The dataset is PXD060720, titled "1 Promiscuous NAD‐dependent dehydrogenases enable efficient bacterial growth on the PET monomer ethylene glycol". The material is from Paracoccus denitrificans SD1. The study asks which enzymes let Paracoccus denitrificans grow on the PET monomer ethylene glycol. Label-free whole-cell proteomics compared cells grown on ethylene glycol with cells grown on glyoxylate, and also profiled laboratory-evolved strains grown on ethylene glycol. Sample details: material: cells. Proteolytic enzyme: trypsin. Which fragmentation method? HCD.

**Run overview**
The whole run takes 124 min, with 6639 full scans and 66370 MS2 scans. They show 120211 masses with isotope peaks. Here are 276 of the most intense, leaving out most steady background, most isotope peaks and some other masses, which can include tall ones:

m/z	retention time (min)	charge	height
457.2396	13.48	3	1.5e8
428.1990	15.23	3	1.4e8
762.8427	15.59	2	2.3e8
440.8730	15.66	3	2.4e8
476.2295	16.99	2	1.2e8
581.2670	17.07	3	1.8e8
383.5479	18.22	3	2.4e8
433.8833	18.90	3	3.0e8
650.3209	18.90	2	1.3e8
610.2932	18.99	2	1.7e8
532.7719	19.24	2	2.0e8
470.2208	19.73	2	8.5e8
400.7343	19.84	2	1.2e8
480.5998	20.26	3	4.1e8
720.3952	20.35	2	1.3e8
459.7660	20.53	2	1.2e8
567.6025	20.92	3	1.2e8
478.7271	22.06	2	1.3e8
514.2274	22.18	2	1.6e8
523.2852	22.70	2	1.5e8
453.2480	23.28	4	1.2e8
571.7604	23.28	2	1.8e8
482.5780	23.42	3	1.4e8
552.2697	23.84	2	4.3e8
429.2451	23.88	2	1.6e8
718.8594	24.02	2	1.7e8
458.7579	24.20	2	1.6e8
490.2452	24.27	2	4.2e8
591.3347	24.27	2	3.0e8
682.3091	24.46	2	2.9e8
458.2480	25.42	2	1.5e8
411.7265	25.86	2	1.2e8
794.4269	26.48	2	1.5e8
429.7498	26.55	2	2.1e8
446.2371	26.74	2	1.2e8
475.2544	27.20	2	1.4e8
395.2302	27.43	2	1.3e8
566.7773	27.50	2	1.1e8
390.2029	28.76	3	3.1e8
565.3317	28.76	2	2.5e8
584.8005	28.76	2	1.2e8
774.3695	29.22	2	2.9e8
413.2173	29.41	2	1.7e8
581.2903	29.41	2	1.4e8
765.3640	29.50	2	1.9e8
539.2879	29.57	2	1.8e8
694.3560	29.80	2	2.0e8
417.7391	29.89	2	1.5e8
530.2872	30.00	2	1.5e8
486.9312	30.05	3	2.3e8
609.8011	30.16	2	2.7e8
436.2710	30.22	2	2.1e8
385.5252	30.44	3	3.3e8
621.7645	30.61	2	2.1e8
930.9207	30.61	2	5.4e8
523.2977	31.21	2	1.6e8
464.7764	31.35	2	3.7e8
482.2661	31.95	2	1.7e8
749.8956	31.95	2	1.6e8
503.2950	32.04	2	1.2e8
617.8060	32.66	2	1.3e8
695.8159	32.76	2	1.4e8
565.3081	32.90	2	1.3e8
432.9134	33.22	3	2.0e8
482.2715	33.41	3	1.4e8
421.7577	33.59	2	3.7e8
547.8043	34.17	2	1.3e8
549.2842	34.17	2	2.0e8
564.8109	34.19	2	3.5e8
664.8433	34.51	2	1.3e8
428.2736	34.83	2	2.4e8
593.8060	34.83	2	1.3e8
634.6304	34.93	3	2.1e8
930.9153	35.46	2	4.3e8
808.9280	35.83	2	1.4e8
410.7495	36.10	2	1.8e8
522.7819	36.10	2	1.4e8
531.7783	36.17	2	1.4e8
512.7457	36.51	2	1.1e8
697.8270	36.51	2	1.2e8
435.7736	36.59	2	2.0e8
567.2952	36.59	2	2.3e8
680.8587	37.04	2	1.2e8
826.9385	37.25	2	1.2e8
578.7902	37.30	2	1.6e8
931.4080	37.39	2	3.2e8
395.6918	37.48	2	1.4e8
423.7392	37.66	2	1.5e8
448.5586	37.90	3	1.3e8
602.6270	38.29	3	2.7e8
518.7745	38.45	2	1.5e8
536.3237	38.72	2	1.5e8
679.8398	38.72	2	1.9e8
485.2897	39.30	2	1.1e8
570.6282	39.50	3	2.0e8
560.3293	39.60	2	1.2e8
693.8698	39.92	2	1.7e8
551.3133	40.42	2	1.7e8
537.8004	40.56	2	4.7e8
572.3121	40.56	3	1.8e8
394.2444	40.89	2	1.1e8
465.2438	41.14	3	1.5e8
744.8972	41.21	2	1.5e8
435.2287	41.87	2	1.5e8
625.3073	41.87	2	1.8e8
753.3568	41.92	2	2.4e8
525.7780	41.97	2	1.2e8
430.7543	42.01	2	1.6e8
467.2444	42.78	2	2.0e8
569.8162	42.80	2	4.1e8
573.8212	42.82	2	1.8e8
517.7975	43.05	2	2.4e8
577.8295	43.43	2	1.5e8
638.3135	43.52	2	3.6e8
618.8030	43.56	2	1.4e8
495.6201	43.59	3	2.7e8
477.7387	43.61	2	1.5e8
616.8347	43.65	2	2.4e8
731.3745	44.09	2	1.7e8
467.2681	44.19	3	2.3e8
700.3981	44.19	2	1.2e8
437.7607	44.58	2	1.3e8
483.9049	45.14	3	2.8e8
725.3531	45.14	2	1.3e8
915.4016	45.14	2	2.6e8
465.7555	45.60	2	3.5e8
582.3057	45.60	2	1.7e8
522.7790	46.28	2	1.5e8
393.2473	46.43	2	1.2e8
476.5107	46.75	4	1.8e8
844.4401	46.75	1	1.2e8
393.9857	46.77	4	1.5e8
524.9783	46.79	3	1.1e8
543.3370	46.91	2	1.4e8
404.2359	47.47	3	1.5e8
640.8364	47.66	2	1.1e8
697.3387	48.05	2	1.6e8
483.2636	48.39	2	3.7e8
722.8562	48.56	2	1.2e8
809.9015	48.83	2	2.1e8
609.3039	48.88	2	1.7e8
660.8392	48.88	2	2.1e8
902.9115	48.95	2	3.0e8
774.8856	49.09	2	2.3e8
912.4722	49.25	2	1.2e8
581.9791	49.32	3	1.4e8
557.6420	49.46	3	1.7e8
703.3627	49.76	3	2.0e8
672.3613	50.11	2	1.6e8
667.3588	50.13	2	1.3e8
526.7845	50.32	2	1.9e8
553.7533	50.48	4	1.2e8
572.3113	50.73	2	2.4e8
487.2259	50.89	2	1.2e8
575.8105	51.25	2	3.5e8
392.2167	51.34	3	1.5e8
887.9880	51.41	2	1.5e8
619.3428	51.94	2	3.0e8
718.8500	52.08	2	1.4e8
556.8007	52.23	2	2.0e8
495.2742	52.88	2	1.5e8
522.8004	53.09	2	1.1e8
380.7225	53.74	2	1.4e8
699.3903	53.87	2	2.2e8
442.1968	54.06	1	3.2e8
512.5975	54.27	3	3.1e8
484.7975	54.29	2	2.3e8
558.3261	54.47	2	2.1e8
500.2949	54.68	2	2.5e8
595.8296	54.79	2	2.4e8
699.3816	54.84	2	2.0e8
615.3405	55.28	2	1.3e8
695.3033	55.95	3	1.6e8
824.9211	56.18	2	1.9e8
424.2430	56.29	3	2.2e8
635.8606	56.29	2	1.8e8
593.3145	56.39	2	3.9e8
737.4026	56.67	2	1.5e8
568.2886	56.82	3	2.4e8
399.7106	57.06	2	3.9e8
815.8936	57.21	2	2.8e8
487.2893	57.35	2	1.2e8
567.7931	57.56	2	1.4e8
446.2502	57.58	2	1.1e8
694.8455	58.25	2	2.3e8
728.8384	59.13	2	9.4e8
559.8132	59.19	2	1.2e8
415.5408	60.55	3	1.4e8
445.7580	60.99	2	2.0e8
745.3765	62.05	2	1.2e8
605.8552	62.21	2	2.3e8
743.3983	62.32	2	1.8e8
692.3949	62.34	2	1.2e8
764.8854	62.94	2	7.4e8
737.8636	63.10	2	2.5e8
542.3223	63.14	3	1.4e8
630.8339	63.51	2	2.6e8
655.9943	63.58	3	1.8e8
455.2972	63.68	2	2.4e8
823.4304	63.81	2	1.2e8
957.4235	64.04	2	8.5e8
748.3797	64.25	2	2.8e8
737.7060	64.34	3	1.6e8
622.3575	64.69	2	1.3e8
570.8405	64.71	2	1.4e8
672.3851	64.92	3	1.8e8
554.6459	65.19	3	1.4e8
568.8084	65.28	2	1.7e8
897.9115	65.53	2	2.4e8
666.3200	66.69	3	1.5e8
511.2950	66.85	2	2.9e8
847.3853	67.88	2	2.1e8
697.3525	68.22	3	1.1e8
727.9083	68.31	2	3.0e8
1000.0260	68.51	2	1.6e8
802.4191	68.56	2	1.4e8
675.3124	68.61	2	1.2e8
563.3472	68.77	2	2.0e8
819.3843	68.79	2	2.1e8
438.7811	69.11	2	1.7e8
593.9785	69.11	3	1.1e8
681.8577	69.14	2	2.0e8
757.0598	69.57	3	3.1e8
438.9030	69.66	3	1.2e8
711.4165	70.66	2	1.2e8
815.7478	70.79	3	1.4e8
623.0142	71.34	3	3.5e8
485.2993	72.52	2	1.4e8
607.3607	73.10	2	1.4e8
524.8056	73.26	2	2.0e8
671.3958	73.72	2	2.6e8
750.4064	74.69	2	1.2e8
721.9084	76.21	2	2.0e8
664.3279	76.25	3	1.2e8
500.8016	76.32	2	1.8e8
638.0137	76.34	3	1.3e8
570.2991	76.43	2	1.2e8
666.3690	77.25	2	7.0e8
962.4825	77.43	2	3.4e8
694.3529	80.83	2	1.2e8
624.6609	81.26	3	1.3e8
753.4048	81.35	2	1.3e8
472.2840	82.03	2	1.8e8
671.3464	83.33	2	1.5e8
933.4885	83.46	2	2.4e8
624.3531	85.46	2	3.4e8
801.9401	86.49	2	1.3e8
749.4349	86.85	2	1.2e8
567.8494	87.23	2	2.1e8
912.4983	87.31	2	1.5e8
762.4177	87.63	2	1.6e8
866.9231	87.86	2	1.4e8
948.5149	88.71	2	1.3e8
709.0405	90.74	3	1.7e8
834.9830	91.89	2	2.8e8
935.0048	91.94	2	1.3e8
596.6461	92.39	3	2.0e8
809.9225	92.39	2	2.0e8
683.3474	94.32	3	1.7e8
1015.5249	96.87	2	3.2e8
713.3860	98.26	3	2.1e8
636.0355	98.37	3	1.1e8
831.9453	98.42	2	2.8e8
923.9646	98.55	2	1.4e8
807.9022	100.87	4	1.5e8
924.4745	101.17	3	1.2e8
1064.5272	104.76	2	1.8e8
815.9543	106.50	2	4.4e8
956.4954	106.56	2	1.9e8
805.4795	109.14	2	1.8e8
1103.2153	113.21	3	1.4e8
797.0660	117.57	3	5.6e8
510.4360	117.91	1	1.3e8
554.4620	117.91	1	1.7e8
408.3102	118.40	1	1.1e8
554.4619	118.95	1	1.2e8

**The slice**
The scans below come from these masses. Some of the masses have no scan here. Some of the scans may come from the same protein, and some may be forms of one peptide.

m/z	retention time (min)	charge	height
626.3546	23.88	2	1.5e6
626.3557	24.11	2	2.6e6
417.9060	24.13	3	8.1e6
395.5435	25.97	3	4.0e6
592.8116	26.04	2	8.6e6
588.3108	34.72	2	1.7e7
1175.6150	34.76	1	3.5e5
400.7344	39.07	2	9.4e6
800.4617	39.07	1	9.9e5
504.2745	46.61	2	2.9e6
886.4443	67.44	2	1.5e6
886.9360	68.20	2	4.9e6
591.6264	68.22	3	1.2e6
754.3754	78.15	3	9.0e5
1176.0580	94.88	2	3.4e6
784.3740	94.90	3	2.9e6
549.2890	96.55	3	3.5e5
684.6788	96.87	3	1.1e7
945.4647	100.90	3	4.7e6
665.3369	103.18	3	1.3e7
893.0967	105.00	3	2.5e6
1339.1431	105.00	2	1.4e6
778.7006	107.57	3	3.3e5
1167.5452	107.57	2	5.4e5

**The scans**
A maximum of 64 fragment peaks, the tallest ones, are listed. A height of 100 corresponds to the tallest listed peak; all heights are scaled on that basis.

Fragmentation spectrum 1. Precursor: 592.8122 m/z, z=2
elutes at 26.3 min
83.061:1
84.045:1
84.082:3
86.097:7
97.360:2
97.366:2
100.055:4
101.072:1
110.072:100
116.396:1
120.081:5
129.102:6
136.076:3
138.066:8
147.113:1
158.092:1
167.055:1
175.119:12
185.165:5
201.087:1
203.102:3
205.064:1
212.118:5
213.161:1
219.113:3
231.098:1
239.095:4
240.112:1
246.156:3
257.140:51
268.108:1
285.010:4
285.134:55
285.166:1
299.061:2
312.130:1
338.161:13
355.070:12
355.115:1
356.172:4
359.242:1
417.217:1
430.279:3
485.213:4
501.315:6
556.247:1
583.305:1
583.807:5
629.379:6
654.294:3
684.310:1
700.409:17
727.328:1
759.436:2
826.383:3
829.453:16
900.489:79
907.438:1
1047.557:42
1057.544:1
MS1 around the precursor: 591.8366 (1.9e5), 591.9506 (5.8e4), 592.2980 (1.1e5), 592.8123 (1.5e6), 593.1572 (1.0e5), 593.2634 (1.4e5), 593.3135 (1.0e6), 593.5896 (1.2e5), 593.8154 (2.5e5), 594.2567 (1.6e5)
Top candidate: HFAEAQAALAR
Match probability: 0.99
Peak assignments: {"imm(E-H2O)": 84.045, "imm(L/I)": 86.097, "imm(Q)": 101.072, "imm(H)": 110.072, "imm(F)": 120.081, "y1-NH3": 158.092, "y1": 175.119, "int AE": 201.087, "int FA": 219.113, "y2": 246.156, "a2": 257.140, "b2": 285.134, "b3-H2O": 338.161, "b3": 356.172, "y3": 359.242, "y4": 430.279, "b4": 485.213, "y5": 501.315, "b5": 556.247, "precursor-H2O++": 583.807, "y6": 629.379, "b6": 684.310, "y7": 700.409, "b8": 826.383, "y8": 829.453, "y9": 900.489, "y10": 1047.557}

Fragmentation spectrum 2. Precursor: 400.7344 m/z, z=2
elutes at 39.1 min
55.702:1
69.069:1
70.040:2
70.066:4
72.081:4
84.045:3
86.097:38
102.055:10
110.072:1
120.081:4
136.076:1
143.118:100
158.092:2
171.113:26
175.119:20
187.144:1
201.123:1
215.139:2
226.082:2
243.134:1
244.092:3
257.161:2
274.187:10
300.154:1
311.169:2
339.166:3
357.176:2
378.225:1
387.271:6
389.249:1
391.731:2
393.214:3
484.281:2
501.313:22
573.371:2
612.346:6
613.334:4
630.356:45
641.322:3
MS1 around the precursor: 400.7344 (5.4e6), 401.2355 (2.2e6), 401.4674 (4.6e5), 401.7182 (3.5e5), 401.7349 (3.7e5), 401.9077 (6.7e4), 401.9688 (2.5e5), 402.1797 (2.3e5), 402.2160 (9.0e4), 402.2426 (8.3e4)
Top candidate: GLENLVR
Match probability: 0.99
Peak assignments: {"imm(V)": 72.081, "imm(E-H2O)": 84.045, "imm(L/I)": 86.097, "imm(E)": 102.055, "a2": 143.118, "y1-NH3": 158.092, "b2": 171.113, "y1": 175.119, "int LE-CO": 215.139, "int EN-H2O": 226.082, "int LE": 243.134, "int EN": 244.092, "y2-NH3": 257.161, "y2": 274.187, "b3": 300.154, "int LEN-H2O": 339.166, "int LEN": 357.176, "y3": 387.271, "precursor-H2O++": 391.731, "y4": 501.313, "y5-H2O": 612.346, "y5-NH3": 613.334, "y5": 630.356}

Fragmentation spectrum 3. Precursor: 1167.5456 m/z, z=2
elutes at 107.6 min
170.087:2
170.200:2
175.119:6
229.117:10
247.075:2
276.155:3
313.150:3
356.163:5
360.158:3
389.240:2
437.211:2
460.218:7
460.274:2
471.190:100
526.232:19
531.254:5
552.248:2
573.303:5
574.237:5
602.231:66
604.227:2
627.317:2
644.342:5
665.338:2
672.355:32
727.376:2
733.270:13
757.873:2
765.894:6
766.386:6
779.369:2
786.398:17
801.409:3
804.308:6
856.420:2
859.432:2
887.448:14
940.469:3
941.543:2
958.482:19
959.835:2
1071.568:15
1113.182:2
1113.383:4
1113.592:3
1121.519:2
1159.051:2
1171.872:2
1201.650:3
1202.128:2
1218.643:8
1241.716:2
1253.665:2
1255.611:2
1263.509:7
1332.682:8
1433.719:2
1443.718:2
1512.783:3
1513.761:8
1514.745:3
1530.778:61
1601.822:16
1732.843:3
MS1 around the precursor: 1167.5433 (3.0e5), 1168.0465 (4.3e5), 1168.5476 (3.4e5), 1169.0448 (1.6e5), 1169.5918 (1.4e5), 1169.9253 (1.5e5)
Top candidate: [Gln->pyro-Glu]-QMIDMMAPTNFLATNPDALEK
Match probability: 0.99
Peak assignments: {"int ID": 229.117, "int DM": 247.075, "y2": 276.155, "int PTN": 313.150, "b3": 356.163, "int MID": 360.158, "y3": 389.240, "int PTNF": 460.218, "y4": 460.274, "b4": 471.190, "int PTNFL": 573.303, "a5": 574.237, "b5": 602.231, "int PTNFLA": 644.342, "y6": 672.355, "b6": 733.270, "y14++": 765.894, "y7": 786.398, "y15++": 801.409, "b7": 804.308, "y8": 887.448, "y9-H2O": 940.469, "y9": 958.482, "y10": 1071.568, "y11": 1218.643, "b11": 1263.509, "y12": 1332.682, "y13": 1433.719, "y14-NH3": 1513.761, "y14": 1530.778, "y15": 1601.822, "y16": 1732.843}

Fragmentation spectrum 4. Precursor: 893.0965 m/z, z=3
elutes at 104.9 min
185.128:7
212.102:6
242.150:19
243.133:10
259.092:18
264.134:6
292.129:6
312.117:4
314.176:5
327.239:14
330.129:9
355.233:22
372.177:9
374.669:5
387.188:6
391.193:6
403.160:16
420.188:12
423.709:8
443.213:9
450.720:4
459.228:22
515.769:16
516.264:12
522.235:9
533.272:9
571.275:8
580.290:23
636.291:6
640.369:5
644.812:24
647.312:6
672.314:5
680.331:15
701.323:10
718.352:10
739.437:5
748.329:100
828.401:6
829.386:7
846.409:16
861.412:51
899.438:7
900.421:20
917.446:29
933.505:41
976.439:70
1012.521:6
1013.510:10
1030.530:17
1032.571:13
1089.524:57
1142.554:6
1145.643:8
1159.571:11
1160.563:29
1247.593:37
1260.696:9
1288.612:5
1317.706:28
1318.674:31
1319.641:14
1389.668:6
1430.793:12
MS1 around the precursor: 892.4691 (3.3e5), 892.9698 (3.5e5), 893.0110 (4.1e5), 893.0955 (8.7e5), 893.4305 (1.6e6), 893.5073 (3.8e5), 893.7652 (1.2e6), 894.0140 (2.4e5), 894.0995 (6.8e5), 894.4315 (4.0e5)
Top candidate: QYQINAQALEEAASALDLPEMTDR
Match probability: 0.99
Peak assignments: {"int LE": 243.133, "int EE": 259.092, "a2": 264.134, "b2": 292.129, "int EEA-H2O": 312.117, "int EEA": 330.129, "int LEE": 372.177, "y6++": 374.669, "int SALD": 387.188, "y3": 391.193, "b3-NH3": 403.160, "b3": 420.188, "int ALEE": 443.213, "y4": 522.235, "b4": 533.272, "b5": 647.312, "b6-NH3": 701.323, "b6": 718.352, "y6": 748.329, "b7-H2O": 828.401, "b7-NH3": 829.386, "b7": 846.409, "y7": 861.412, "b8-H2O": 899.438, "b8-NH3": 900.421, "b8": 917.446, "y8": 976.439, "b9-H2O": 1012.521, "b9-NH3": 1013.510, "b9": 1030.530, "y9": 1089.524, "b10-NH3": 1142.554, "b10": 1159.571, "y10": 1160.563, "y11": 1247.593, "b11": 1288.612, "y13": 1389.668}
Probable co-eluting peptide: IAGLIGDLVPAEAAFSLK (2+, m/z 893.01): b2 185.128, b3 242.150, b4 355.233, b7 640.369, y9 933.505, y10 1032.571, y13 1317.706, y14 1430.793

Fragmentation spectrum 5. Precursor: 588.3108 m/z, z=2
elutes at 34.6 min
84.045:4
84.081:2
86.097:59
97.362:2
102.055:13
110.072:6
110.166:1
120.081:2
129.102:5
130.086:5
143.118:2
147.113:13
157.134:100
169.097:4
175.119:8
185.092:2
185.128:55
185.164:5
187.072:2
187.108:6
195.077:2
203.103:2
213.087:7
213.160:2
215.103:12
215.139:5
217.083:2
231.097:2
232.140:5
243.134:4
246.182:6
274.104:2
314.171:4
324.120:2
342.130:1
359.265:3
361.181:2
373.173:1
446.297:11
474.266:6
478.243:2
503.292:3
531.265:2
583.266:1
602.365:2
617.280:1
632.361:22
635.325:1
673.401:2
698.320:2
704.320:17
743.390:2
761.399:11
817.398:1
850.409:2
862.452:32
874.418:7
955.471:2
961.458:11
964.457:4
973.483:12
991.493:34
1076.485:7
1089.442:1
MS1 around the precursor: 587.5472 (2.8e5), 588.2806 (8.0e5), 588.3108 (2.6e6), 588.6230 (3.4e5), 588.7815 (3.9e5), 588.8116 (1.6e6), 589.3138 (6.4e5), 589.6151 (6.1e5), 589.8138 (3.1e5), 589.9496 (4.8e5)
Top candidate: ALETEGESLVK
Match probability: 0.99
Peak assignments: {"imm(E-H2O)": 84.045, "imm(K-NH3)": 84.081, "imm(L/I)": 86.097, "imm(E)": 102.055, "y1-H2O": 129.102, "y1-NH3": 130.086, "y1": 147.113, "a2": 157.134, "b2": 185.128, "int LV-CO": 185.164, "int EG": 187.072, "int ET-CO": 203.103, "int ET-H2O": 213.087, "int LV": 213.160, "int LE-CO": 215.139, "int ES": 217.083, "int ET": 231.097, "int LE": 243.134, "y2": 246.182, "int GES": 274.104, "b3": 314.171, "y3": 359.265, "y4": 446.297, "b6-H2O": 583.266, "y6": 632.361, "y7-H2O": 743.390, "y7": 761.399, "y8": 862.452, "y9-H2O": 973.483, "y9": 991.493}

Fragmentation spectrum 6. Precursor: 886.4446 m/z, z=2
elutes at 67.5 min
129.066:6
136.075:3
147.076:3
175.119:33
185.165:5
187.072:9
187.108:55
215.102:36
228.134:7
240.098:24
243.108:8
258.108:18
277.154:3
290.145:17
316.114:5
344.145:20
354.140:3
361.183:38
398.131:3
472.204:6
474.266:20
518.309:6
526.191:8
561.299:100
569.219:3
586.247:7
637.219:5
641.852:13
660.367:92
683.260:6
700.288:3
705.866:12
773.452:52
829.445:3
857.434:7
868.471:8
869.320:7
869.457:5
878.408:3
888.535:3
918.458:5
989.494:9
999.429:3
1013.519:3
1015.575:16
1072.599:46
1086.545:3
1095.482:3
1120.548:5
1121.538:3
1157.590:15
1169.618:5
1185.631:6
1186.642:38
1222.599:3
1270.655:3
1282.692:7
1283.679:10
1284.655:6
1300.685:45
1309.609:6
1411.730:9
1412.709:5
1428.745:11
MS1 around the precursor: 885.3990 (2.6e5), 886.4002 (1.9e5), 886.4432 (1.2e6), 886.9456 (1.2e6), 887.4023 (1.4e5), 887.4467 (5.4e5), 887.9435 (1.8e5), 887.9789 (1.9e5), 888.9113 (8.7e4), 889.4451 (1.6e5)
Top candidate: DVEQNNGELIVSLADR
Match probability: 0.99
Peak assignments: {"y1": 175.119, "int GE": 187.072, "a2": 187.108, "b2": 215.102, "int EQ-H2O": 240.098, "int QN": 243.108, "int EQ": 258.108, "y2": 290.145, "b3": 344.145, "y3": 361.183, "b4": 472.204, "y4": 474.266, "y5": 561.299, "b5-NH3": 569.219, "b5": 586.247, "y6": 660.367, "b6-NH3": 683.260, "b6": 700.288, "y13-H2O++": 705.866, "y7": 773.452, "b8-NH3": 869.320, "b9": 999.429, "y9": 1015.575, "y10": 1072.599, "y11-NH3": 1169.618, "y11": 1186.642, "y12": 1300.685, "y13": 1428.745}

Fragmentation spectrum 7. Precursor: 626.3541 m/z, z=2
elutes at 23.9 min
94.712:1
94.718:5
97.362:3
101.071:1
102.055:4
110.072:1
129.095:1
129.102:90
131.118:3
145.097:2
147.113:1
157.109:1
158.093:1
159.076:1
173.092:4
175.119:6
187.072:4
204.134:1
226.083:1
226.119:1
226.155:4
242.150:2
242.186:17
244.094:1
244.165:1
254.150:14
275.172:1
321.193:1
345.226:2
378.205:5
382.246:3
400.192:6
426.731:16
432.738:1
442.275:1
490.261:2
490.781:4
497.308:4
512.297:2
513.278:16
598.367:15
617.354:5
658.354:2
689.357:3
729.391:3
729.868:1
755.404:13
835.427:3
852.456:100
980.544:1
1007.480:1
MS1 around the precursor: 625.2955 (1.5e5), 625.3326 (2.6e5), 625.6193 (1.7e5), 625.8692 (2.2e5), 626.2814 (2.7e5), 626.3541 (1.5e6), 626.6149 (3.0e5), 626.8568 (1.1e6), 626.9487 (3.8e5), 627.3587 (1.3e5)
Top candidate: GTLKPPPSEGLR
Match probability: 0.99
Peak assignments: {"imm(E)": 102.055, "y1-H2O": 157.109, "y1-NH3": 158.093, "b2": 159.076, "y1": 175.119, "int EG": 187.072, "int KP": 226.155, "int LK": 242.186, "a3": 244.165, "b3-H2O": 254.150, "y3": 345.226, "y7++": 378.205, "b4-H2O": 382.246, "y8++": 426.731, "y9++": 490.781, "b5": 497.308, "precursor-H2O++": 617.354, "y6": 658.354, "y7": 755.404, "y8-NH3": 835.427, "y8": 852.456, "y9": 980.544}

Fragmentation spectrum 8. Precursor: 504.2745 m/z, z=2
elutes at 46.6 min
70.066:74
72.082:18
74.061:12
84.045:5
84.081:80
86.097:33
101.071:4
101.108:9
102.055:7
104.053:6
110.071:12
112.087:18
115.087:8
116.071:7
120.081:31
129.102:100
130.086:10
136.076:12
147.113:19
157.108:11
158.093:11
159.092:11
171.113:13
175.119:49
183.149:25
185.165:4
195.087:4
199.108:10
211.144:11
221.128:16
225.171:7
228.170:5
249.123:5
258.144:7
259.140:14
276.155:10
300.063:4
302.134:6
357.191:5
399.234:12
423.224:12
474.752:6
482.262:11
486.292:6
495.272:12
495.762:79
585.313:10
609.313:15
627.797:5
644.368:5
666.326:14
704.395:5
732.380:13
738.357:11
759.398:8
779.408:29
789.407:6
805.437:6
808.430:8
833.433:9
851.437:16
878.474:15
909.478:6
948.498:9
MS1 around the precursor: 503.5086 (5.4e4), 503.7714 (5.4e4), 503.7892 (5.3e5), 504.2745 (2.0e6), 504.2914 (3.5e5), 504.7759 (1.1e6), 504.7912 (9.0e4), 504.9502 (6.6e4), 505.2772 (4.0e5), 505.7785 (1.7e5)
Top candidate: RIEWFTR
Match probability: 0.99
Peak assignments: {"imm(T)": 74.061, "imm(E-H2O)": 84.045, "imm(L/I)": 86.097, "imm(E)": 102.055, "imm(R-NH3)": 112.087, "imm(F)": 120.081, "y1-H2O": 157.108, "y1-NH3": 158.093, "imm(W)": 159.092, "y1": 175.119, "y2-NH3": 259.140, "b3": 399.234, "precursor-H2O++": 495.272, "precursor-NH3++": 495.762, "b4": 585.313, "y4": 609.313, "b5": 732.380, "y5": 738.357, "a6": 805.437, "b6": 833.433, "y6": 851.437}
Probable co-eluting peptide: KVIGWFEK (2+, m/z 503.79): y1 147.113, b2 228.170, y2 276.155, y3 423.224, y5 666.326, y6 779.408, y7 878.474

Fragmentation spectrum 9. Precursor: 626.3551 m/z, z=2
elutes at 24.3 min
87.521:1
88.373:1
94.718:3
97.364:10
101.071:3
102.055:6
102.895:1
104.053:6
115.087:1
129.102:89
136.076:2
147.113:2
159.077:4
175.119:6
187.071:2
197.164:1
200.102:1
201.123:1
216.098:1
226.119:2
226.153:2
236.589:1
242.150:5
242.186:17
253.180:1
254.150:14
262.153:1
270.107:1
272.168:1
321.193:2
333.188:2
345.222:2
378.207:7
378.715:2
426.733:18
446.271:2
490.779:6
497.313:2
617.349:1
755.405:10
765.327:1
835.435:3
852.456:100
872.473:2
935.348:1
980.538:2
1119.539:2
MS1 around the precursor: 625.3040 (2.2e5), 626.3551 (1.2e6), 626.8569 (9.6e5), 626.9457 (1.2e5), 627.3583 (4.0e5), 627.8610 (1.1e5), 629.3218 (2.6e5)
Same precursor as scan 7 and at about the same time. Recurring here: that scan's b5, y1, y3, y7, y7++, y8, y8++ and y9++.
Top candidate: GTLKPPPSEGLR
Match probability: 0.99
Peak assignments: {"imm(E)": 102.055, "b2": 159.077, "y1": 175.119, "int EG": 187.071, "int KP": 226.153, "int LK": 242.186, "b3-H2O": 254.150, "y3": 345.222, "y7++": 378.207, "y8++": 426.733, "y9++": 490.779, "b5": 497.313, "precursor-H2O++": 617.349, "y7": 755.405, "y8-NH3": 835.435, "y8": 852.456}

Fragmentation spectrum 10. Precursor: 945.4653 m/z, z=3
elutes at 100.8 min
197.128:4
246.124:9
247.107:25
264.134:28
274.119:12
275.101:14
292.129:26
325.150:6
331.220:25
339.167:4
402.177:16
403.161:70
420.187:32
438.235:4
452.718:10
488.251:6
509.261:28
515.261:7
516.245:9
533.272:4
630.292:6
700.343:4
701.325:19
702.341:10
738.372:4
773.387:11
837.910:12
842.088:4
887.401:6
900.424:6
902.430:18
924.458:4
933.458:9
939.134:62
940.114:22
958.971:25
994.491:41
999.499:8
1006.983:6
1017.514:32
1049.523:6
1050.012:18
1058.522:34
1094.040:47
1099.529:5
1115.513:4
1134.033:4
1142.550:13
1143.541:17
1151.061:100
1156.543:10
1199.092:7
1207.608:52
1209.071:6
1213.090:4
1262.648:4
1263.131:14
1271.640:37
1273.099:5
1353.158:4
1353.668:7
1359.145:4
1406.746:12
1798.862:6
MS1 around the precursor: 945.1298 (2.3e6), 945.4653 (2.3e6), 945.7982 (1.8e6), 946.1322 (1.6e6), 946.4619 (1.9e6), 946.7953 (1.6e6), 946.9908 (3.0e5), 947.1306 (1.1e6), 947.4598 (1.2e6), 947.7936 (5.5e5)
Top candidate: QYQINAQALEEAASALDLPEMTDRR as its M+1 isotope
Match probability: 0.99
Peak assignments: {"a2": 264.134, "b2-H2O": 274.119, "b2-NH3": 275.101, "b2": 292.129, "y2": 331.220, "b3-H2O": 402.177, "b3-NH3": 403.161, "b3": 420.187, "y7++": 452.718, "y8++": 509.261, "b4-H2O": 515.261, "b4-NH3": 516.245, "b4": 533.272, "b5-NH3": 630.292, "b6-H2O": 700.343, "b6-NH3": 701.325, "y14++": 773.387, "y15++": 837.910, "y7-NH3": 887.401, "b8-NH3": 900.424, "y16++": 902.430, "precursor-H2O+++": 939.134, "y17++": 958.971, "y18++": 994.491, "y8-H2O": 999.499, "y8": 1017.514, "y19-H2O++": 1049.523, "y19-NH3++": 1050.012, "y19++": 1058.522, "y20++": 1094.040, "y9-NH3": 1115.513, "b10-NH3": 1142.550, "y21++": 1151.061, "y22-NH3++": 1199.092, "y22++": 1207.608, "y23++": 1271.640, "y24++": 1353.158, "y24++ 13C": 1353.668, "b17-H2O": 1798.862}

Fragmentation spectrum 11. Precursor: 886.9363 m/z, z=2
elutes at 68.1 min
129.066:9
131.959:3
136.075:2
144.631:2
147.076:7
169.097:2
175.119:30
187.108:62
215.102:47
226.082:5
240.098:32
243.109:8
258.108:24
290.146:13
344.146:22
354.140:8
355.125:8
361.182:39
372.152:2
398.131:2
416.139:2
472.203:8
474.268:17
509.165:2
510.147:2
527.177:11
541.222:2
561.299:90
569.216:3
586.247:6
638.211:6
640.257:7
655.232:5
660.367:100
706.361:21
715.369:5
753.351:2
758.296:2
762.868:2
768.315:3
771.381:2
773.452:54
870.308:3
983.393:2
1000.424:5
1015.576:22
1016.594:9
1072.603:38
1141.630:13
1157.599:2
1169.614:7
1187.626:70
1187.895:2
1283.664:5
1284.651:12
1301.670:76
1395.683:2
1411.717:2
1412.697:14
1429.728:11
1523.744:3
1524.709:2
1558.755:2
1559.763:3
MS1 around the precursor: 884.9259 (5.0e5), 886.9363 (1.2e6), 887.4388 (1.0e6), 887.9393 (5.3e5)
Against scan 6, the neutral mass is about 0.98 Da heavier. The peaks in common include that scan's y2, y3, y4, y5, y6, y7, y9 and y10. Moved by the same mass: scan 6's b9 to 1000.424, y11 to 1187.626, y12 to 1301.670, y13 to 1429.728.
Top candidate: DVEQNN[Deamidated]GELIVSLADR
Match probability: 0.99
Peak assignments: {"y1": 175.119, "a2": 187.108, "b2": 215.102, "int EQ-H2O": 240.098, "int QN": 243.109, "int EQ": 258.108, "y2": 290.146, "b3": 344.146, "int EQN-H2O": 354.140, "y3": 361.182, "int EQN": 372.152, "int NN[Deamidated]GE": 416.139, "b4": 472.203, "y4": 474.268, "y5": 561.299, "b5-NH3": 569.216, "b5": 586.247, "y6": 660.367, "y13-H2O++": 706.361, "y13++": 715.369, "b7": 758.296, "y14-NH3++": 771.381, "y7": 773.452, "b8-NH3": 870.308, "b9-NH3": 983.393, "b9": 1000.424, "y9": 1015.576, "y10": 1072.603, "y11-H2O": 1169.614, "y11": 1187.626, "y12-H2O": 1283.664, "y12-NH3": 1284.651, "y12": 1301.670, "y13-H2O": 1411.717, "b13": 1412.697, "y13": 1429.728}

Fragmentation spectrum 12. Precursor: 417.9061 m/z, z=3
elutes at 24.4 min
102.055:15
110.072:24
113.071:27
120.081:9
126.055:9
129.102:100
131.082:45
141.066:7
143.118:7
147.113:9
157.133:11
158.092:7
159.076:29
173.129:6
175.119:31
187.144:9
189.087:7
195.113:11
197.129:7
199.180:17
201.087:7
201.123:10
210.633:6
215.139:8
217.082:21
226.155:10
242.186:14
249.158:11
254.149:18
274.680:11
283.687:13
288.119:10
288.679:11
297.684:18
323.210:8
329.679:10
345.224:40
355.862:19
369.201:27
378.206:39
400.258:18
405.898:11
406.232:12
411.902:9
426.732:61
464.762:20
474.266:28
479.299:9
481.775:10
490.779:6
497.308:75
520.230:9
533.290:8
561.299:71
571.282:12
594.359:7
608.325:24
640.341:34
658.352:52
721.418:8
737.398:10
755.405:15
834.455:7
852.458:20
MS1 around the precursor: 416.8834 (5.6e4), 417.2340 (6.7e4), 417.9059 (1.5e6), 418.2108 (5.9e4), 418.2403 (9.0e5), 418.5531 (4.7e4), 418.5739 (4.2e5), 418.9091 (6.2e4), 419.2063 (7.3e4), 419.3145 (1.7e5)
Same neutral mass as scan 9, in a different charge state and at about the same time. Shared peaks include scan 9's b5, y1, y3, y7, y7++, y8, y8++ and y9++.
Top candidate: GTLKPPPSEGLR
Match probability: 0.99
Peak assignments: {"imm(E)": 102.055, "a2": 131.082, "b2-H2O": 141.066, "y1-NH3": 158.092, "b2": 159.076, "y1": 175.119, "int TL-CO": 187.144, "int SE-CO": 189.087, "int PP": 195.113, "int TL-H2O": 197.129, "int TL": 215.139, "int SE": 217.082, "int KP": 226.155, "int LK": 242.186, "b5++": 249.158, "b3-H2O": 254.149, "b6-H2O++": 288.679, "b6++": 297.684, "int KPP": 323.210, "y6++": 329.679, "y3": 345.224, "y7-H2O++": 369.201, "y7++": 378.206, "b4": 400.258, "precursor-H2O+++": 411.902, "y8++": 426.732, "y4": 474.266, "b5-H2O": 479.299, "y9-H2O++": 481.775, "y9++": 490.779, "b5": 497.308, "y5": 561.299, "b6": 594.359, "y6-H2O": 640.341, "y6": 658.352, "y7-H2O": 737.398, "y7": 755.405, "y8": 852.458}

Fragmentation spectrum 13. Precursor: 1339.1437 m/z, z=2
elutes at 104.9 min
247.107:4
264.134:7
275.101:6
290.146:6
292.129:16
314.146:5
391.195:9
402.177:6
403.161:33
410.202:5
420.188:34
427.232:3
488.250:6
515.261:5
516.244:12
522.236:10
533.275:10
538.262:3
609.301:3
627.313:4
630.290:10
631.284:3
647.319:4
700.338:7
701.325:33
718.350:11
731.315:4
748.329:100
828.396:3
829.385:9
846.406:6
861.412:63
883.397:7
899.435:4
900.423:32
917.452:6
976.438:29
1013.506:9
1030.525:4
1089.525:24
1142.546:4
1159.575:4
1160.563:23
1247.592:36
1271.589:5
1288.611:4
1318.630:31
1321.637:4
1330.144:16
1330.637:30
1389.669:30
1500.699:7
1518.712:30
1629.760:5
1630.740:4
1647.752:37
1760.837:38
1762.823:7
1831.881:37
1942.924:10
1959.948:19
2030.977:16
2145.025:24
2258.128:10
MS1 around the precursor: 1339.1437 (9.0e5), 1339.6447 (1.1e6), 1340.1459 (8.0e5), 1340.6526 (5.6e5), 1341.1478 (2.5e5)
The same neutral mass as scan 4, in a different charge state and at about the same time. Shared peaks include scan 4's y4, y6, y7, y8, y9, y10, y11 and y13.
Top candidate: QYQINAQALEEAASALDLPEMTDR
Match probability: 0.99
Peak assignments: {"a2": 264.134, "b2-NH3": 275.101, "y2": 290.146, "b2": 292.129, "int NAQ": 314.146, "y3": 391.195, "b3-H2O": 402.177, "b3-NH3": 403.161, "b3": 420.188, "int QINA": 427.232, "b4-H2O": 515.261, "b4-NH3": 516.244, "y4": 522.236, "b4": 533.275, "b5-NH3": 630.290, "b5": 647.319, "b6-H2O": 700.338, "b6-NH3": 701.325, "b6": 718.350, "y6-NH3": 731.315, "y6": 748.329, "b7-H2O": 828.396, "b7-NH3": 829.385, "b7": 846.406, "y7": 861.412, "b8-H2O": 899.435, "b8-NH3": 900.423, "b8": 917.452, "y8": 976.438, "b9-NH3": 1013.506, "b9": 1030.525, "y9": 1089.525, "b10-NH3": 1142.546, "b10": 1159.575, "y10": 1160.563, "y11": 1247.592, "b11-NH3": 1271.589, "b11": 1288.611, "y12": 1318.630, "precursor-H2O++": 1330.144, "precursor-NH3++": 1330.637, "y13": 1389.669, "b14-NH3": 1500.699, "y14": 1518.712, "y15-H2O": 1629.760, "y15-NH3": 1630.740, "y15": 1647.752, "y16": 1760.837, "y17": 1831.881, "y18-NH3": 1942.924, "y18": 1959.948, "y19": 2030.977, "y20": 2145.025, "y21": 2258.128}

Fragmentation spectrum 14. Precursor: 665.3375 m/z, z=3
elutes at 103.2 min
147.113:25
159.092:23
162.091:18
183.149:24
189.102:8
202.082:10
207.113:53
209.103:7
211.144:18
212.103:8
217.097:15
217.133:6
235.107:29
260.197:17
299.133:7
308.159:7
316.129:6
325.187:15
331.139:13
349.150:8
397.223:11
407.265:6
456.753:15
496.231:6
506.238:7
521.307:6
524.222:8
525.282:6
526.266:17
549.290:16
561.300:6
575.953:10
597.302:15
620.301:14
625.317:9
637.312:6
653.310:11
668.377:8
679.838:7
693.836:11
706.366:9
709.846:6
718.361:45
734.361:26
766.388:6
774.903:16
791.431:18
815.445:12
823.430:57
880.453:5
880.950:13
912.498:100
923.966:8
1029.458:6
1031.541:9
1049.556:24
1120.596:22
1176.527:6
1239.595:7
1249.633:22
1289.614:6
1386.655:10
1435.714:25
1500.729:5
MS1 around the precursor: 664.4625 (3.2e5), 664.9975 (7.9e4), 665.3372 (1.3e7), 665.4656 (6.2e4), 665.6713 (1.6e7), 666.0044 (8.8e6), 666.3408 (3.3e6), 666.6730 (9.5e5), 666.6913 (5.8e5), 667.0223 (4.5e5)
Top candidate: FSNPLWEAHPFFNFIK
Match probability: 0.99
Peak assignments: {"y1": 147.113, "imm(W)": 159.092, "int PL-CO": 183.149, "int SN": 202.082, "a2": 207.113, "int AH": 209.103, "int PL": 211.144, "int NP": 212.103, "b2-H2O": 217.097, "b2": 235.107, "y2": 260.197, "int SNP": 299.133, "int WE": 316.129, "int NPL": 325.187, "b3-H2O": 331.139, "b3": 349.150, "int PLW": 397.223, "y3": 407.265, "y7++": 456.753, "int PFFN": 506.238, "y4": 521.307, "int WEAH": 524.222, "y8++": 525.282, "int PLWE": 526.266, "y13+++": 549.290, "int PLWEA": 597.302, "y10++": 625.317, "int PFFNF": 653.310, "y5": 668.377, "y11-NH3++": 709.846, "y11++": 718.361, "int PLWEAH": 734.361, "y12-NH3++": 766.388, "y12++": 774.903, "y6": 815.445, "y13++": 823.430, "y14++": 880.453, "y7": 912.498, "y15++": 923.966, "y8": 1049.556, "y9": 1120.596, "y10": 1249.633, "y11": 1435.714}

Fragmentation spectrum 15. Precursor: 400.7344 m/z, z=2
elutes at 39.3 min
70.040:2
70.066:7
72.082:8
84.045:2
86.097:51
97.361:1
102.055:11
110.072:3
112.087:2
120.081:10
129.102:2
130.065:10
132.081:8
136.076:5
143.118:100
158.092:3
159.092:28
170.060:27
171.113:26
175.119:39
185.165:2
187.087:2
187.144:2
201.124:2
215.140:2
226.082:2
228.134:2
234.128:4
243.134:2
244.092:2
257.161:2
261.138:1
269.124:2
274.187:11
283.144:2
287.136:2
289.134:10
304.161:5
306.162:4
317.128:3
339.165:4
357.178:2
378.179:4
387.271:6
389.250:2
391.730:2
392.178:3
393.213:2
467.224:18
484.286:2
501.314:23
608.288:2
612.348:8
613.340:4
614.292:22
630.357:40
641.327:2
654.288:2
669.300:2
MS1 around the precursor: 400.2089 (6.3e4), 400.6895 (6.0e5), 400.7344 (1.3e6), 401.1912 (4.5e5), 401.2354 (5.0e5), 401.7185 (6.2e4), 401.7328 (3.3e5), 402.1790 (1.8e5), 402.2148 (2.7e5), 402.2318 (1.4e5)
The same precursor as scan 2 and at about the same time. Recurring here: scan 2's b2, y1, y2, y3, y4 and y5.
Top candidate: GLENLVR
Match probability: 0.99
Peak assignments: {"imm(V)": 72.082, "imm(E-H2O)": 84.045, "imm(L/I)": 86.097, "imm(E)": 102.055, "imm(R-NH3)": 112.087, "a2": 143.118, "y1-NH3": 158.092, "b2": 171.113, "y1": 175.119, "int LE-CO": 215.140, "int EN-H2O": 226.082, "int NL": 228.134, "int LE": 243.134, "int EN": 244.092, "y2-NH3": 257.161, "y2": 274.187, "int LEN-H2O": 339.165, "int LEN": 357.178, "y3": 387.271, "precursor-H2O++": 391.730, "y4-NH3": 484.286, "y4": 501.314, "y5-H2O": 612.348, "y5": 630.357}

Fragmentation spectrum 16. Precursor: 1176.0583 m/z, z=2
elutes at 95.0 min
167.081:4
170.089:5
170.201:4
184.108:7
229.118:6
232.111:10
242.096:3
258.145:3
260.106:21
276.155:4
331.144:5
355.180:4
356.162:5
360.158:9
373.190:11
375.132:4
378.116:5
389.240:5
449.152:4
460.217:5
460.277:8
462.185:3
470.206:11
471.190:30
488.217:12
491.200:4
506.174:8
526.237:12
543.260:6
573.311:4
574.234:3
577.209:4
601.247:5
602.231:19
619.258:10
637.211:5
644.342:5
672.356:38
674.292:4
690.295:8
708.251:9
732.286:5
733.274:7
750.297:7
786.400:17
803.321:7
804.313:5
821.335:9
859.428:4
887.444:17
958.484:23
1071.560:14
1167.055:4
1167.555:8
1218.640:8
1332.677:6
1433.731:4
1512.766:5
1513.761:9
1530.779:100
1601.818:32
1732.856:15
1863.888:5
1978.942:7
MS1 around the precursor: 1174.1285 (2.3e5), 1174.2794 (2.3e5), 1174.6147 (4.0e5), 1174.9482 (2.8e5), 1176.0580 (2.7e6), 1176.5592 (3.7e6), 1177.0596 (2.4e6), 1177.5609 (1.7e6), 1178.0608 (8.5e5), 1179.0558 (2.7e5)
Compared with scan 3, the neutral mass is about 17.03 Da heavier. Recurring here: scan 3's y9, y10, y11, y12, y13, y14, y15 and y16. Moved by the same mass: that scan's b3 to 373.190, b4 to 488.217, b5 to 619.258, b6 to 750.297, b7 to 821.335.
Top candidate: QMIDMMAPTNFLATNPDALEK
Match probability: 0.99
Peak assignments: {"int ID": 229.118, "a2": 232.111, "b2-H2O": 242.096, "y2-H2O": 258.145, "b2": 260.106, "y2": 276.155, "b3-H2O": 355.180, "b3-NH3": 356.162, "int MID": 360.158, "b3": 373.190, "int DMM": 378.116, "y3": 389.240, "int DMMA": 449.152, "int PTNF": 460.217, "y4": 460.277, "b4-H2O": 470.206, "b4-NH3": 471.190, "b4": 488.217, "int MIDM": 491.200, "b5-H2O": 601.247, "b5-NH3": 602.231, "b5": 619.258, "int PTNFLA": 644.342, "y6": 672.356, "b6-H2O": 732.286, "b6-NH3": 733.274, "b6": 750.297, "y7": 786.400, "b7-H2O": 803.321, "b7-NH3": 804.313, "b7": 821.335, "y8": 887.444, "y9": 958.484, "y10": 1071.560, "precursor-H2O++": 1167.055, "precursor-H2O++ 13C": 1167.555, "y11": 1218.640, "y12": 1332.677, "y13": 1433.731, "y14-H2O": 1512.766, "y14-NH3": 1513.761, "y14": 1530.779, "y15": 1601.818, "y16": 1732.856, "y17": 1863.888}

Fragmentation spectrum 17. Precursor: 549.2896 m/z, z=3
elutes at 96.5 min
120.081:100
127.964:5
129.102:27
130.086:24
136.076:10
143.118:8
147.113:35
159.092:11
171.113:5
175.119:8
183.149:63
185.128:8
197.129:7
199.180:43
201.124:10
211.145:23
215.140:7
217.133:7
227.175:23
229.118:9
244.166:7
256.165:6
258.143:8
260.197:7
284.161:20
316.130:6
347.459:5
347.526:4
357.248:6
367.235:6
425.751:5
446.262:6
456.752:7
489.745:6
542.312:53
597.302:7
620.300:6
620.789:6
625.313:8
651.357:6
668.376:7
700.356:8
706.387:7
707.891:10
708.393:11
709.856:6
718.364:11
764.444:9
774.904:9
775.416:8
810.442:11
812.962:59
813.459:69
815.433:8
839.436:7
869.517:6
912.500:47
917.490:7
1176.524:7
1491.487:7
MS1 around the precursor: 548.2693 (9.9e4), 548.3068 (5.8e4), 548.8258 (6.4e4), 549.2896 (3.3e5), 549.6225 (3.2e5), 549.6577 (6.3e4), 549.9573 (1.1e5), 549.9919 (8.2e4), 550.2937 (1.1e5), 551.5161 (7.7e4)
Compared with scan 14, this peptide measures about 348.14 Da lighter. The peaks in common include scan 14's y1, y2, y5, y7, y7++, y10++, y11++ and y12++.
Top candidate: PLWEAHPFFNFIK
Match probability: 0.99
Peak assignments: {"imm(F)": 120.081, "y1-H2O": 129.102, "y1-NH3": 130.086, "y1": 147.113, "imm(W)": 159.092, "a2": 183.149, "b2": 211.145, "y2": 260.197, "int WE": 316.130, "y7++": 456.752, "b8++": 489.745, "b5": 597.302, "b10++": 620.300, "y10++": 625.313, "y5-NH3": 651.357, "y5": 668.376, "y11-NH3++": 709.856, "y11++": 718.364, "y12++": 774.904, "y7": 912.500}

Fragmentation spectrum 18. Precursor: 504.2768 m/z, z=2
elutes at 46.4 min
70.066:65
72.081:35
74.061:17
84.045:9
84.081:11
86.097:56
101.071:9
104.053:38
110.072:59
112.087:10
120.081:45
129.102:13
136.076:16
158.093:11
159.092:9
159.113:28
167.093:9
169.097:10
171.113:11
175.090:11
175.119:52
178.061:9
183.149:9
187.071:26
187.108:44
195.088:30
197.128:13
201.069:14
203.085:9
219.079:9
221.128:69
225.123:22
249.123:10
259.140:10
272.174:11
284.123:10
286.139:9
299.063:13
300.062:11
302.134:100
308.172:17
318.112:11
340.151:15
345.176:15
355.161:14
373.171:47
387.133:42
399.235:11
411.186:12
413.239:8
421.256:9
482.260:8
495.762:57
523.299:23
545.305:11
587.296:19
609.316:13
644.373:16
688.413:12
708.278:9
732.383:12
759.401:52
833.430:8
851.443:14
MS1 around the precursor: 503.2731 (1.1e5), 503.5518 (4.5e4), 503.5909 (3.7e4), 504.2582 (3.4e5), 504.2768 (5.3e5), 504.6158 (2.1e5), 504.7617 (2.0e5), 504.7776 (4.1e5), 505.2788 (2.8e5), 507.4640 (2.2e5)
Same precursor as scan 8 and at about the same time. The peaks in common include that scan's b3, b5, b6, y1, y4 and y6.
Top candidate: RIEWFTR
Match probability: 0.98
Peak assignments: {"imm(T)": 74.061, "imm(E-H2O)": 84.045, "imm(L/I)": 86.097, "imm(R-NH3)": 112.087, "imm(F)": 120.081, "y1-NH3": 158.093, "imm(W)": 159.092, "y1": 175.119, "y2-NH3": 259.140, "b3": 399.235, "precursor-NH3++": 495.762, "y4": 609.316, "b5": 732.383, "b6": 833.430, "y6": 851.443}

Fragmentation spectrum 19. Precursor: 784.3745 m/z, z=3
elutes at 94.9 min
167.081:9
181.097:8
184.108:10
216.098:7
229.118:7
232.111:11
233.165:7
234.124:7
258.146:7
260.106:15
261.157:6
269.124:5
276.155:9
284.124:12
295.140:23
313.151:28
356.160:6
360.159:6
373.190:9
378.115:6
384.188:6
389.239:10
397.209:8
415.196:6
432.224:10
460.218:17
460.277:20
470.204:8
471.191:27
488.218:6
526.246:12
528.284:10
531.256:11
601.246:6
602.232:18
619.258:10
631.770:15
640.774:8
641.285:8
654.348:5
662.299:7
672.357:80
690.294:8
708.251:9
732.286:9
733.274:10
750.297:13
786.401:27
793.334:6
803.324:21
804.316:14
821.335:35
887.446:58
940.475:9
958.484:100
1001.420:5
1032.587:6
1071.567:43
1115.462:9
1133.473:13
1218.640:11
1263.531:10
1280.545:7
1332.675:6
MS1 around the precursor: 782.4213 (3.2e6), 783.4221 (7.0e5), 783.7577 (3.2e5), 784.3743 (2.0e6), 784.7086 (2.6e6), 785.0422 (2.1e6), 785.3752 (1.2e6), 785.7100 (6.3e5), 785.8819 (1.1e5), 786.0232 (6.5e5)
The same neutral mass as scan 16, at another charge and at about the same time. The peaks in common include that scan's y4, y6, y7, y8, y9, y10, y11 and y12.
Top candidate: QMIDMMAPTNFLATNPDALEK
Match probability: 0.99
Peak assignments: {"int TN": 216.098, "int ID": 229.118, "a2": 232.111, "int FL-CO": 233.165, "y2-H2O": 258.146, "b2": 260.106, "int FL": 261.157, "y2": 276.155, "int PDA": 284.124, "int PTN-H2O": 295.140, "int PTN": 313.151, "b3-NH3": 356.160, "int MID": 360.159, "b3": 373.190, "int DMM": 378.115, "int APTN": 384.188, "y3": 389.239, "int PDAL": 397.209, "int PTNF": 460.218, "y4": 460.277, "b4-H2O": 470.204, "b4-NH3": 471.191, "b4": 488.218, "b5-H2O": 601.246, "b5-NH3": 602.232, "b5": 619.258, "y6-H2O": 654.348, "y6": 672.357, "b6-H2O": 732.286, "b6-NH3": 733.274, "b6": 750.297, "y7": 786.401, "b7-H2O": 803.324, "b7-NH3": 804.316, "b7": 821.335, "y8": 887.446, "y9-H2O": 940.475, "y9": 958.484, "b9-H2O": 1001.420, "y10": 1071.567, "b10-H2O": 1115.462, "b10": 1133.473, "y11": 1218.640, "b11-NH3": 1263.531, "b11": 1280.545, "y12": 1332.675}

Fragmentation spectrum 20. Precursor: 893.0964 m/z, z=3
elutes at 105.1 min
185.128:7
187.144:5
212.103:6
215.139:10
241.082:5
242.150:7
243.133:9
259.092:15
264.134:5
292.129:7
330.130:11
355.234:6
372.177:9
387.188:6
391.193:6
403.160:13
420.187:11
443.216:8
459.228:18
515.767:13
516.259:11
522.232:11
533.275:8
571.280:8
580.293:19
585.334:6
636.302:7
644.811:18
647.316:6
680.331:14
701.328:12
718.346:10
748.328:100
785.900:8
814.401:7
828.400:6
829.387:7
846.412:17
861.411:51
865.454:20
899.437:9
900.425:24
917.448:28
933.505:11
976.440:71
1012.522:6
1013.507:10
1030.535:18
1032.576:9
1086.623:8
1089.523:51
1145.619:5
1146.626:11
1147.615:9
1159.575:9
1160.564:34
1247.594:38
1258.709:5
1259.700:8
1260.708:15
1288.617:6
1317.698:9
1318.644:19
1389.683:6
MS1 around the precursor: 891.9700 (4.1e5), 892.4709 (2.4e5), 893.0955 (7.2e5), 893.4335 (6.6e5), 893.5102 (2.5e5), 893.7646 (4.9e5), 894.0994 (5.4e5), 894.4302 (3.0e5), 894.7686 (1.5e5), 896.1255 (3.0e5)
Same precursor as scan 4 and at about the same time. Recurring here: scan 4's y4, y6, y7, y8, y9, y10, y11 and y13.
Top candidate: QYQINAQALEEAASALDLPEMTDR
Match probability: 0.99
Peak assignments: {"int LE-CO": 215.139, "int EE-H2O": 241.082, "int LE": 243.133, "int EE": 259.092, "a2": 264.134, "b2": 292.129, "int EEA": 330.130, "int LEE": 372.177, "int SALD": 387.188, "y3": 391.193, "b3-NH3": 403.160, "b3": 420.187, "int ALEE": 443.216, "y4": 522.232, "b4": 533.275, "b5": 647.316, "b6-NH3": 701.328, "b6": 718.346, "y6": 748.328, "b7-H2O": 828.400, "b7-NH3": 829.387, "b7": 846.412, "y7": 861.411, "b8-H2O": 899.437, "b8-NH3": 900.425, "b8": 917.448, "y8": 976.440, "b9-H2O": 1012.522, "b9-NH3": 1013.507, "b9": 1030.535, "y9": 1089.523, "b10": 1159.575, "y10": 1160.564, "y11": 1247.594, "b11": 1288.617, "y12": 1318.644, "y13": 1389.683}
Probable co-eluting peptide: IAGLIGDLVPAEAAFSLK (2+, m/z 893.01): b2 185.128, b3 242.150, b4 355.234, y9 933.505, y10 1032.576, y13 1317.698

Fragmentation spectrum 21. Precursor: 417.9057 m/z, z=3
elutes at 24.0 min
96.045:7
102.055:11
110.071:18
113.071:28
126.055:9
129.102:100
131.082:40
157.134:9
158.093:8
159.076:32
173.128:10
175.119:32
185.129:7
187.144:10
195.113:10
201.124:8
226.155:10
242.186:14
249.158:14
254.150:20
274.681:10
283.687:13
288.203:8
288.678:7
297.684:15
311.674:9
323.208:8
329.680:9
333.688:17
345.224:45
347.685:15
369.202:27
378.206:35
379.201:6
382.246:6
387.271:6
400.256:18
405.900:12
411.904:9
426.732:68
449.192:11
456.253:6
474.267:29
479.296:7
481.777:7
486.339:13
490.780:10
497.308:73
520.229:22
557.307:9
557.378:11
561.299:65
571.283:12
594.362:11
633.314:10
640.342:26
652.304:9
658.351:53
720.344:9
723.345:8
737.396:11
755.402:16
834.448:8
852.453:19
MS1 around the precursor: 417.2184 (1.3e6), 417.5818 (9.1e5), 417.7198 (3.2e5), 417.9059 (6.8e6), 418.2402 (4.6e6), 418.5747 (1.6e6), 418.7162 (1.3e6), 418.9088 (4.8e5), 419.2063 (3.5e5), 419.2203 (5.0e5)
The same neutral mass as scan 9, in a different charge state and at about the same time. The peaks in common include scan 9's b5, y1, y3, y7, y7++, y8, y8++ and y9++.
Top candidate: GTLKPPPSEGLR
Match probability: 0.99
Peak assignments: {"imm(E)": 102.055, "a2": 131.082, "y1-NH3": 158.093, "b2": 159.076, "y1": 175.119, "int PP": 195.113, "int KP": 226.155, "int LK": 242.186, "b5++": 249.158, "b3-H2O": 254.150, "y2": 288.203, "b6-H2O++": 288.678, "b6++": 297.684, "int KPP": 323.208, "y6++": 329.680, "y3": 345.224, "y7-H2O++": 369.202, "y7++": 378.206, "b4-H2O": 382.246, "b4": 400.256, "precursor-H2O+++": 411.904, "y8++": 426.732, "y4-H2O": 456.253, "y4": 474.267, "b5-H2O": 479.296, "y9-H2O++": 481.777, "y9++": 490.780, "b5": 497.308, "y5": 561.299, "b6": 594.362, "y6-H2O": 640.342, "y6": 658.351, "y7-H2O": 737.396, "y7": 755.402, "y8-H2O": 834.448, "y8": 852.453}

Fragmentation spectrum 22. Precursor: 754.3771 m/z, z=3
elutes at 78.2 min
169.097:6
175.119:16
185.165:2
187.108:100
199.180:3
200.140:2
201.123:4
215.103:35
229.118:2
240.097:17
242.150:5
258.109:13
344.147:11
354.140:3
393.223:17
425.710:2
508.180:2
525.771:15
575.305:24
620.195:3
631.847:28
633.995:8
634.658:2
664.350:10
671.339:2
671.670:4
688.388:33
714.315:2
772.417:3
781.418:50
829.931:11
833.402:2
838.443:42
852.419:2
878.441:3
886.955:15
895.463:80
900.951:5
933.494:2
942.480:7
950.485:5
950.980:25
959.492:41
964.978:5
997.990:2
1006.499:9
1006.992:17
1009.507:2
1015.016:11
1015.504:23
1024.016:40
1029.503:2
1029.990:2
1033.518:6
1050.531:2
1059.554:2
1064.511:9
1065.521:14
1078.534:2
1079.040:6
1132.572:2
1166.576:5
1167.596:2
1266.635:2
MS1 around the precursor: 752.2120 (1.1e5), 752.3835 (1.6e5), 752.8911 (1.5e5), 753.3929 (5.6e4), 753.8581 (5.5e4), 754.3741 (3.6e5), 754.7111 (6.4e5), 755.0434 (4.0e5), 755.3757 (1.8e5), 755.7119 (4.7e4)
Compared with scan 6, this peptide measures about 489.23 Da heavier. Shared peaks include that scan's b2, b3 and y1. Moved by the same mass: that scan's y5 to 1050.531 (y9 here).
Top candidate: DVEQNNGELIVSLADRDAFR
Match probability: 0.99
Peak assignments: {"y1": 175.119, "a2": 187.108, "int SL": 201.123, "b2": 215.103, "int VE": 229.118, "int EQ-H2O": 240.097, "int EQ": 258.109, "b3": 344.147, "y3": 393.223, "y7++": 425.710, "y9++": 525.771, "y10++": 575.305, "y11++": 631.847, "y5": 664.350, "y12++": 688.388, "y14-H2O++": 772.417, "y14++": 781.418, "y15-NH3++": 829.931, "y15++": 838.443, "y16-NH3++": 886.955, "y16++": 895.463, "y17-H2O++": 950.485, "y17-NH3++": 950.980, "y17++": 959.492, "y18-H2O++": 1015.016, "y18-NH3++": 1015.504, "y18++": 1024.016, "y9-NH3": 1033.518, "y9": 1050.531, "y10-NH3": 1132.572}

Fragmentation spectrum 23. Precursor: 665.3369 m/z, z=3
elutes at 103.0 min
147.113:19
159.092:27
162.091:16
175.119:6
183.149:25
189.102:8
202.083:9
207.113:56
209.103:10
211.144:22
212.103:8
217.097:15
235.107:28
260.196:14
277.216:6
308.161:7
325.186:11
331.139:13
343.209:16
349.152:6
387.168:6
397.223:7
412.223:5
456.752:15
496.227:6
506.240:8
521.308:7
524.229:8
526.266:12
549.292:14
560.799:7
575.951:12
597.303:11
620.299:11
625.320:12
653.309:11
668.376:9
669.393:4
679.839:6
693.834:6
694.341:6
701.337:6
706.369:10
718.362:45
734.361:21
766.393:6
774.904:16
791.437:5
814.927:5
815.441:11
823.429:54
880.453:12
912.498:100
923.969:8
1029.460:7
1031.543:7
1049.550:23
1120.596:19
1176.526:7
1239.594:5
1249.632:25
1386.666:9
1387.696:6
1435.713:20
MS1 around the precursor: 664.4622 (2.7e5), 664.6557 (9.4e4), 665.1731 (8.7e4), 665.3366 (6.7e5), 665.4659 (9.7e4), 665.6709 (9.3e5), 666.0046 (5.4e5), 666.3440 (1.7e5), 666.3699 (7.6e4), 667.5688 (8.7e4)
Same precursor as scan 14 and at about the same time. Recurring here: scan 14's y10++, y11, y11++, y12++, y13++, y13+++, y14++ and y15++.
Top candidate: FSNPLWEAHPFFNFIK
Match probability: 0.99
Peak assignments: {"y1": 147.113, "imm(W)": 159.092, "int PL-CO": 183.149, "int SN": 202.083, "a2": 207.113, "int AH": 209.103, "int PL": 211.144, "int NP": 212.103, "b2-H2O": 217.097, "b2": 235.107, "y2": 260.196, "int NPL": 325.186, "b3-H2O": 331.139, "b3": 349.152, "int WEA": 387.168, "int PLW": 397.223, "y7++": 456.752, "int PFFN": 506.240, "y4": 521.308, "int PLWE": 526.266, "y13+++": 549.292, "y9++": 560.799, "int PLWEA": 597.303, "y10++": 625.320, "int PFFNF": 653.309, "y5": 668.376, "y11++": 718.362, "int PLWEAH": 734.361, "y12-NH3++": 766.393, "y12++": 774.904, "y13-NH3++": 814.927, "y6": 815.441, "y13++": 823.429, "y14++": 880.453, "y7": 912.498, "y15++": 923.969, "y8": 1049.550, "y9": 1120.596, "y10": 1249.632, "y11": 1435.713}

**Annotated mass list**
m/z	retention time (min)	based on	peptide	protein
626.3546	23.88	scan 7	GTLKPPPSEGLR	Poly(R)-hydroxyalkanoic acid synthase, class I (A1B0M5)
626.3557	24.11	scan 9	GTLKPPPSEGLR	Poly(R)-hydroxyalkanoic acid synthase, class I (A1B0M5)
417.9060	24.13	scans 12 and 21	GTLKPPPSEGLR	Poly(R)-hydroxyalkanoic acid synthase, class I (A1B0M5)
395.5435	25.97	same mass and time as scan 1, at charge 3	HFAEAQAALAR	Poly(R)-hydroxyalkanoic acid synthase, class I (A1B0M5)
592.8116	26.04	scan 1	HFAEAQAALAR	Poly(R)-hydroxyalkanoic acid synthase, class I (A1B0M5)
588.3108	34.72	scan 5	ALETEGESLVK	Poly(R)-hydroxyalkanoic acid synthase, class I (A1B0M5)
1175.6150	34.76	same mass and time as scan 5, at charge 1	ALETEGESLVK	Poly(R)-hydroxyalkanoic acid synthase, class I (A1B0M5)
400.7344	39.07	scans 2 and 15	GLENLVR	Poly(R)-hydroxyalkanoic acid synthase, class I (A1B0M5)
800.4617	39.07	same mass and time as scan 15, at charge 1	GLENLVR	Poly(R)-hydroxyalkanoic acid synthase, class I (A1B0M5)
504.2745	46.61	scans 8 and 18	RIEWFTR	Poly(R)-hydroxyalkanoic acid synthase, class I (A1B0M5)
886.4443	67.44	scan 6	DVEQNNGELIVSLADR	Poly(R)-hydroxyalkanoic acid synthase, class I (A1B0M5)
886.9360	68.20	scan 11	DVEQNN[Deamidated]GELIVSLADR	Poly(R)-hydroxyalkanoic acid synthase, class I (A1B0M5)
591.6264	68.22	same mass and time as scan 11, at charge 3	DVEQNN[Deamidated]GELIVSLADR	Poly(R)-hydroxyalkanoic acid synthase, class I (A1B0M5)
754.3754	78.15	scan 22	DVEQNNGELIVSLADRDAFR	Poly(R)-hydroxyalkanoic acid synthase, class I (A1B0M5)
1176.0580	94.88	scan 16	QMIDMMAPTNFLATNPDALEK	Poly(R)-hydroxyalkanoic acid synthase, class I (A1B0M5)
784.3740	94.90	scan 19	QMIDMMAPTNFLATNPDALEK	Poly(R)-hydroxyalkanoic acid synthase, class I (A1B0M5)
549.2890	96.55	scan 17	PLWEAHPFFNFIK	Poly(R)-hydroxyalkanoic acid synthase, class I (A1B0M5)
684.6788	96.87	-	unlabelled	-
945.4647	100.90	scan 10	QYQINAQALEEAASALDLPEMTDRR as its M+1 isotope	Poly(R)-hydroxyalkanoic acid synthase, class I (A1B0M5)
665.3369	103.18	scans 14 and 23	FSNPLWEAHPFFNFIK	Poly(R)-hydroxyalkanoic acid synthase, class I (A1B0M5)
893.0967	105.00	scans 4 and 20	QYQINAQALEEAASALDLPEMTDR	Poly(R)-hydroxyalkanoic acid synthase, class I (A1B0M5)
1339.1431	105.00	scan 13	QYQINAQALEEAASALDLPEMTDR	Poly(R)-hydroxyalkanoic acid synthase, class I (A1B0M5)
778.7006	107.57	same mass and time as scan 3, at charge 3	[Gln->pyro-Glu]-QMIDMMAPTNFLATNPDALEK	Poly(R)-hydroxyalkanoic acid synthase, class I (A1B0M5)
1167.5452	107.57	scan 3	[Gln->pyro-Glu]-QMIDMMAPTNFLATNPDALEK	Poly(R)-hydroxyalkanoic acid synthase, class I (A1B0M5)

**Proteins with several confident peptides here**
- Scans 1, 2, 3, 4, 5, 6, 7, 8, 9, 10, 11, 12, 13, 14, 15, 16, 17, 18, 19, 20, 21, 22 and 23: 12 peptides of Poly(R)-hydroxyalkanoic acid synthase, class I (Pden_0958, A1B0M5). These scans cover residues 265-287, 291-306 and 308-398 of its 773 residues.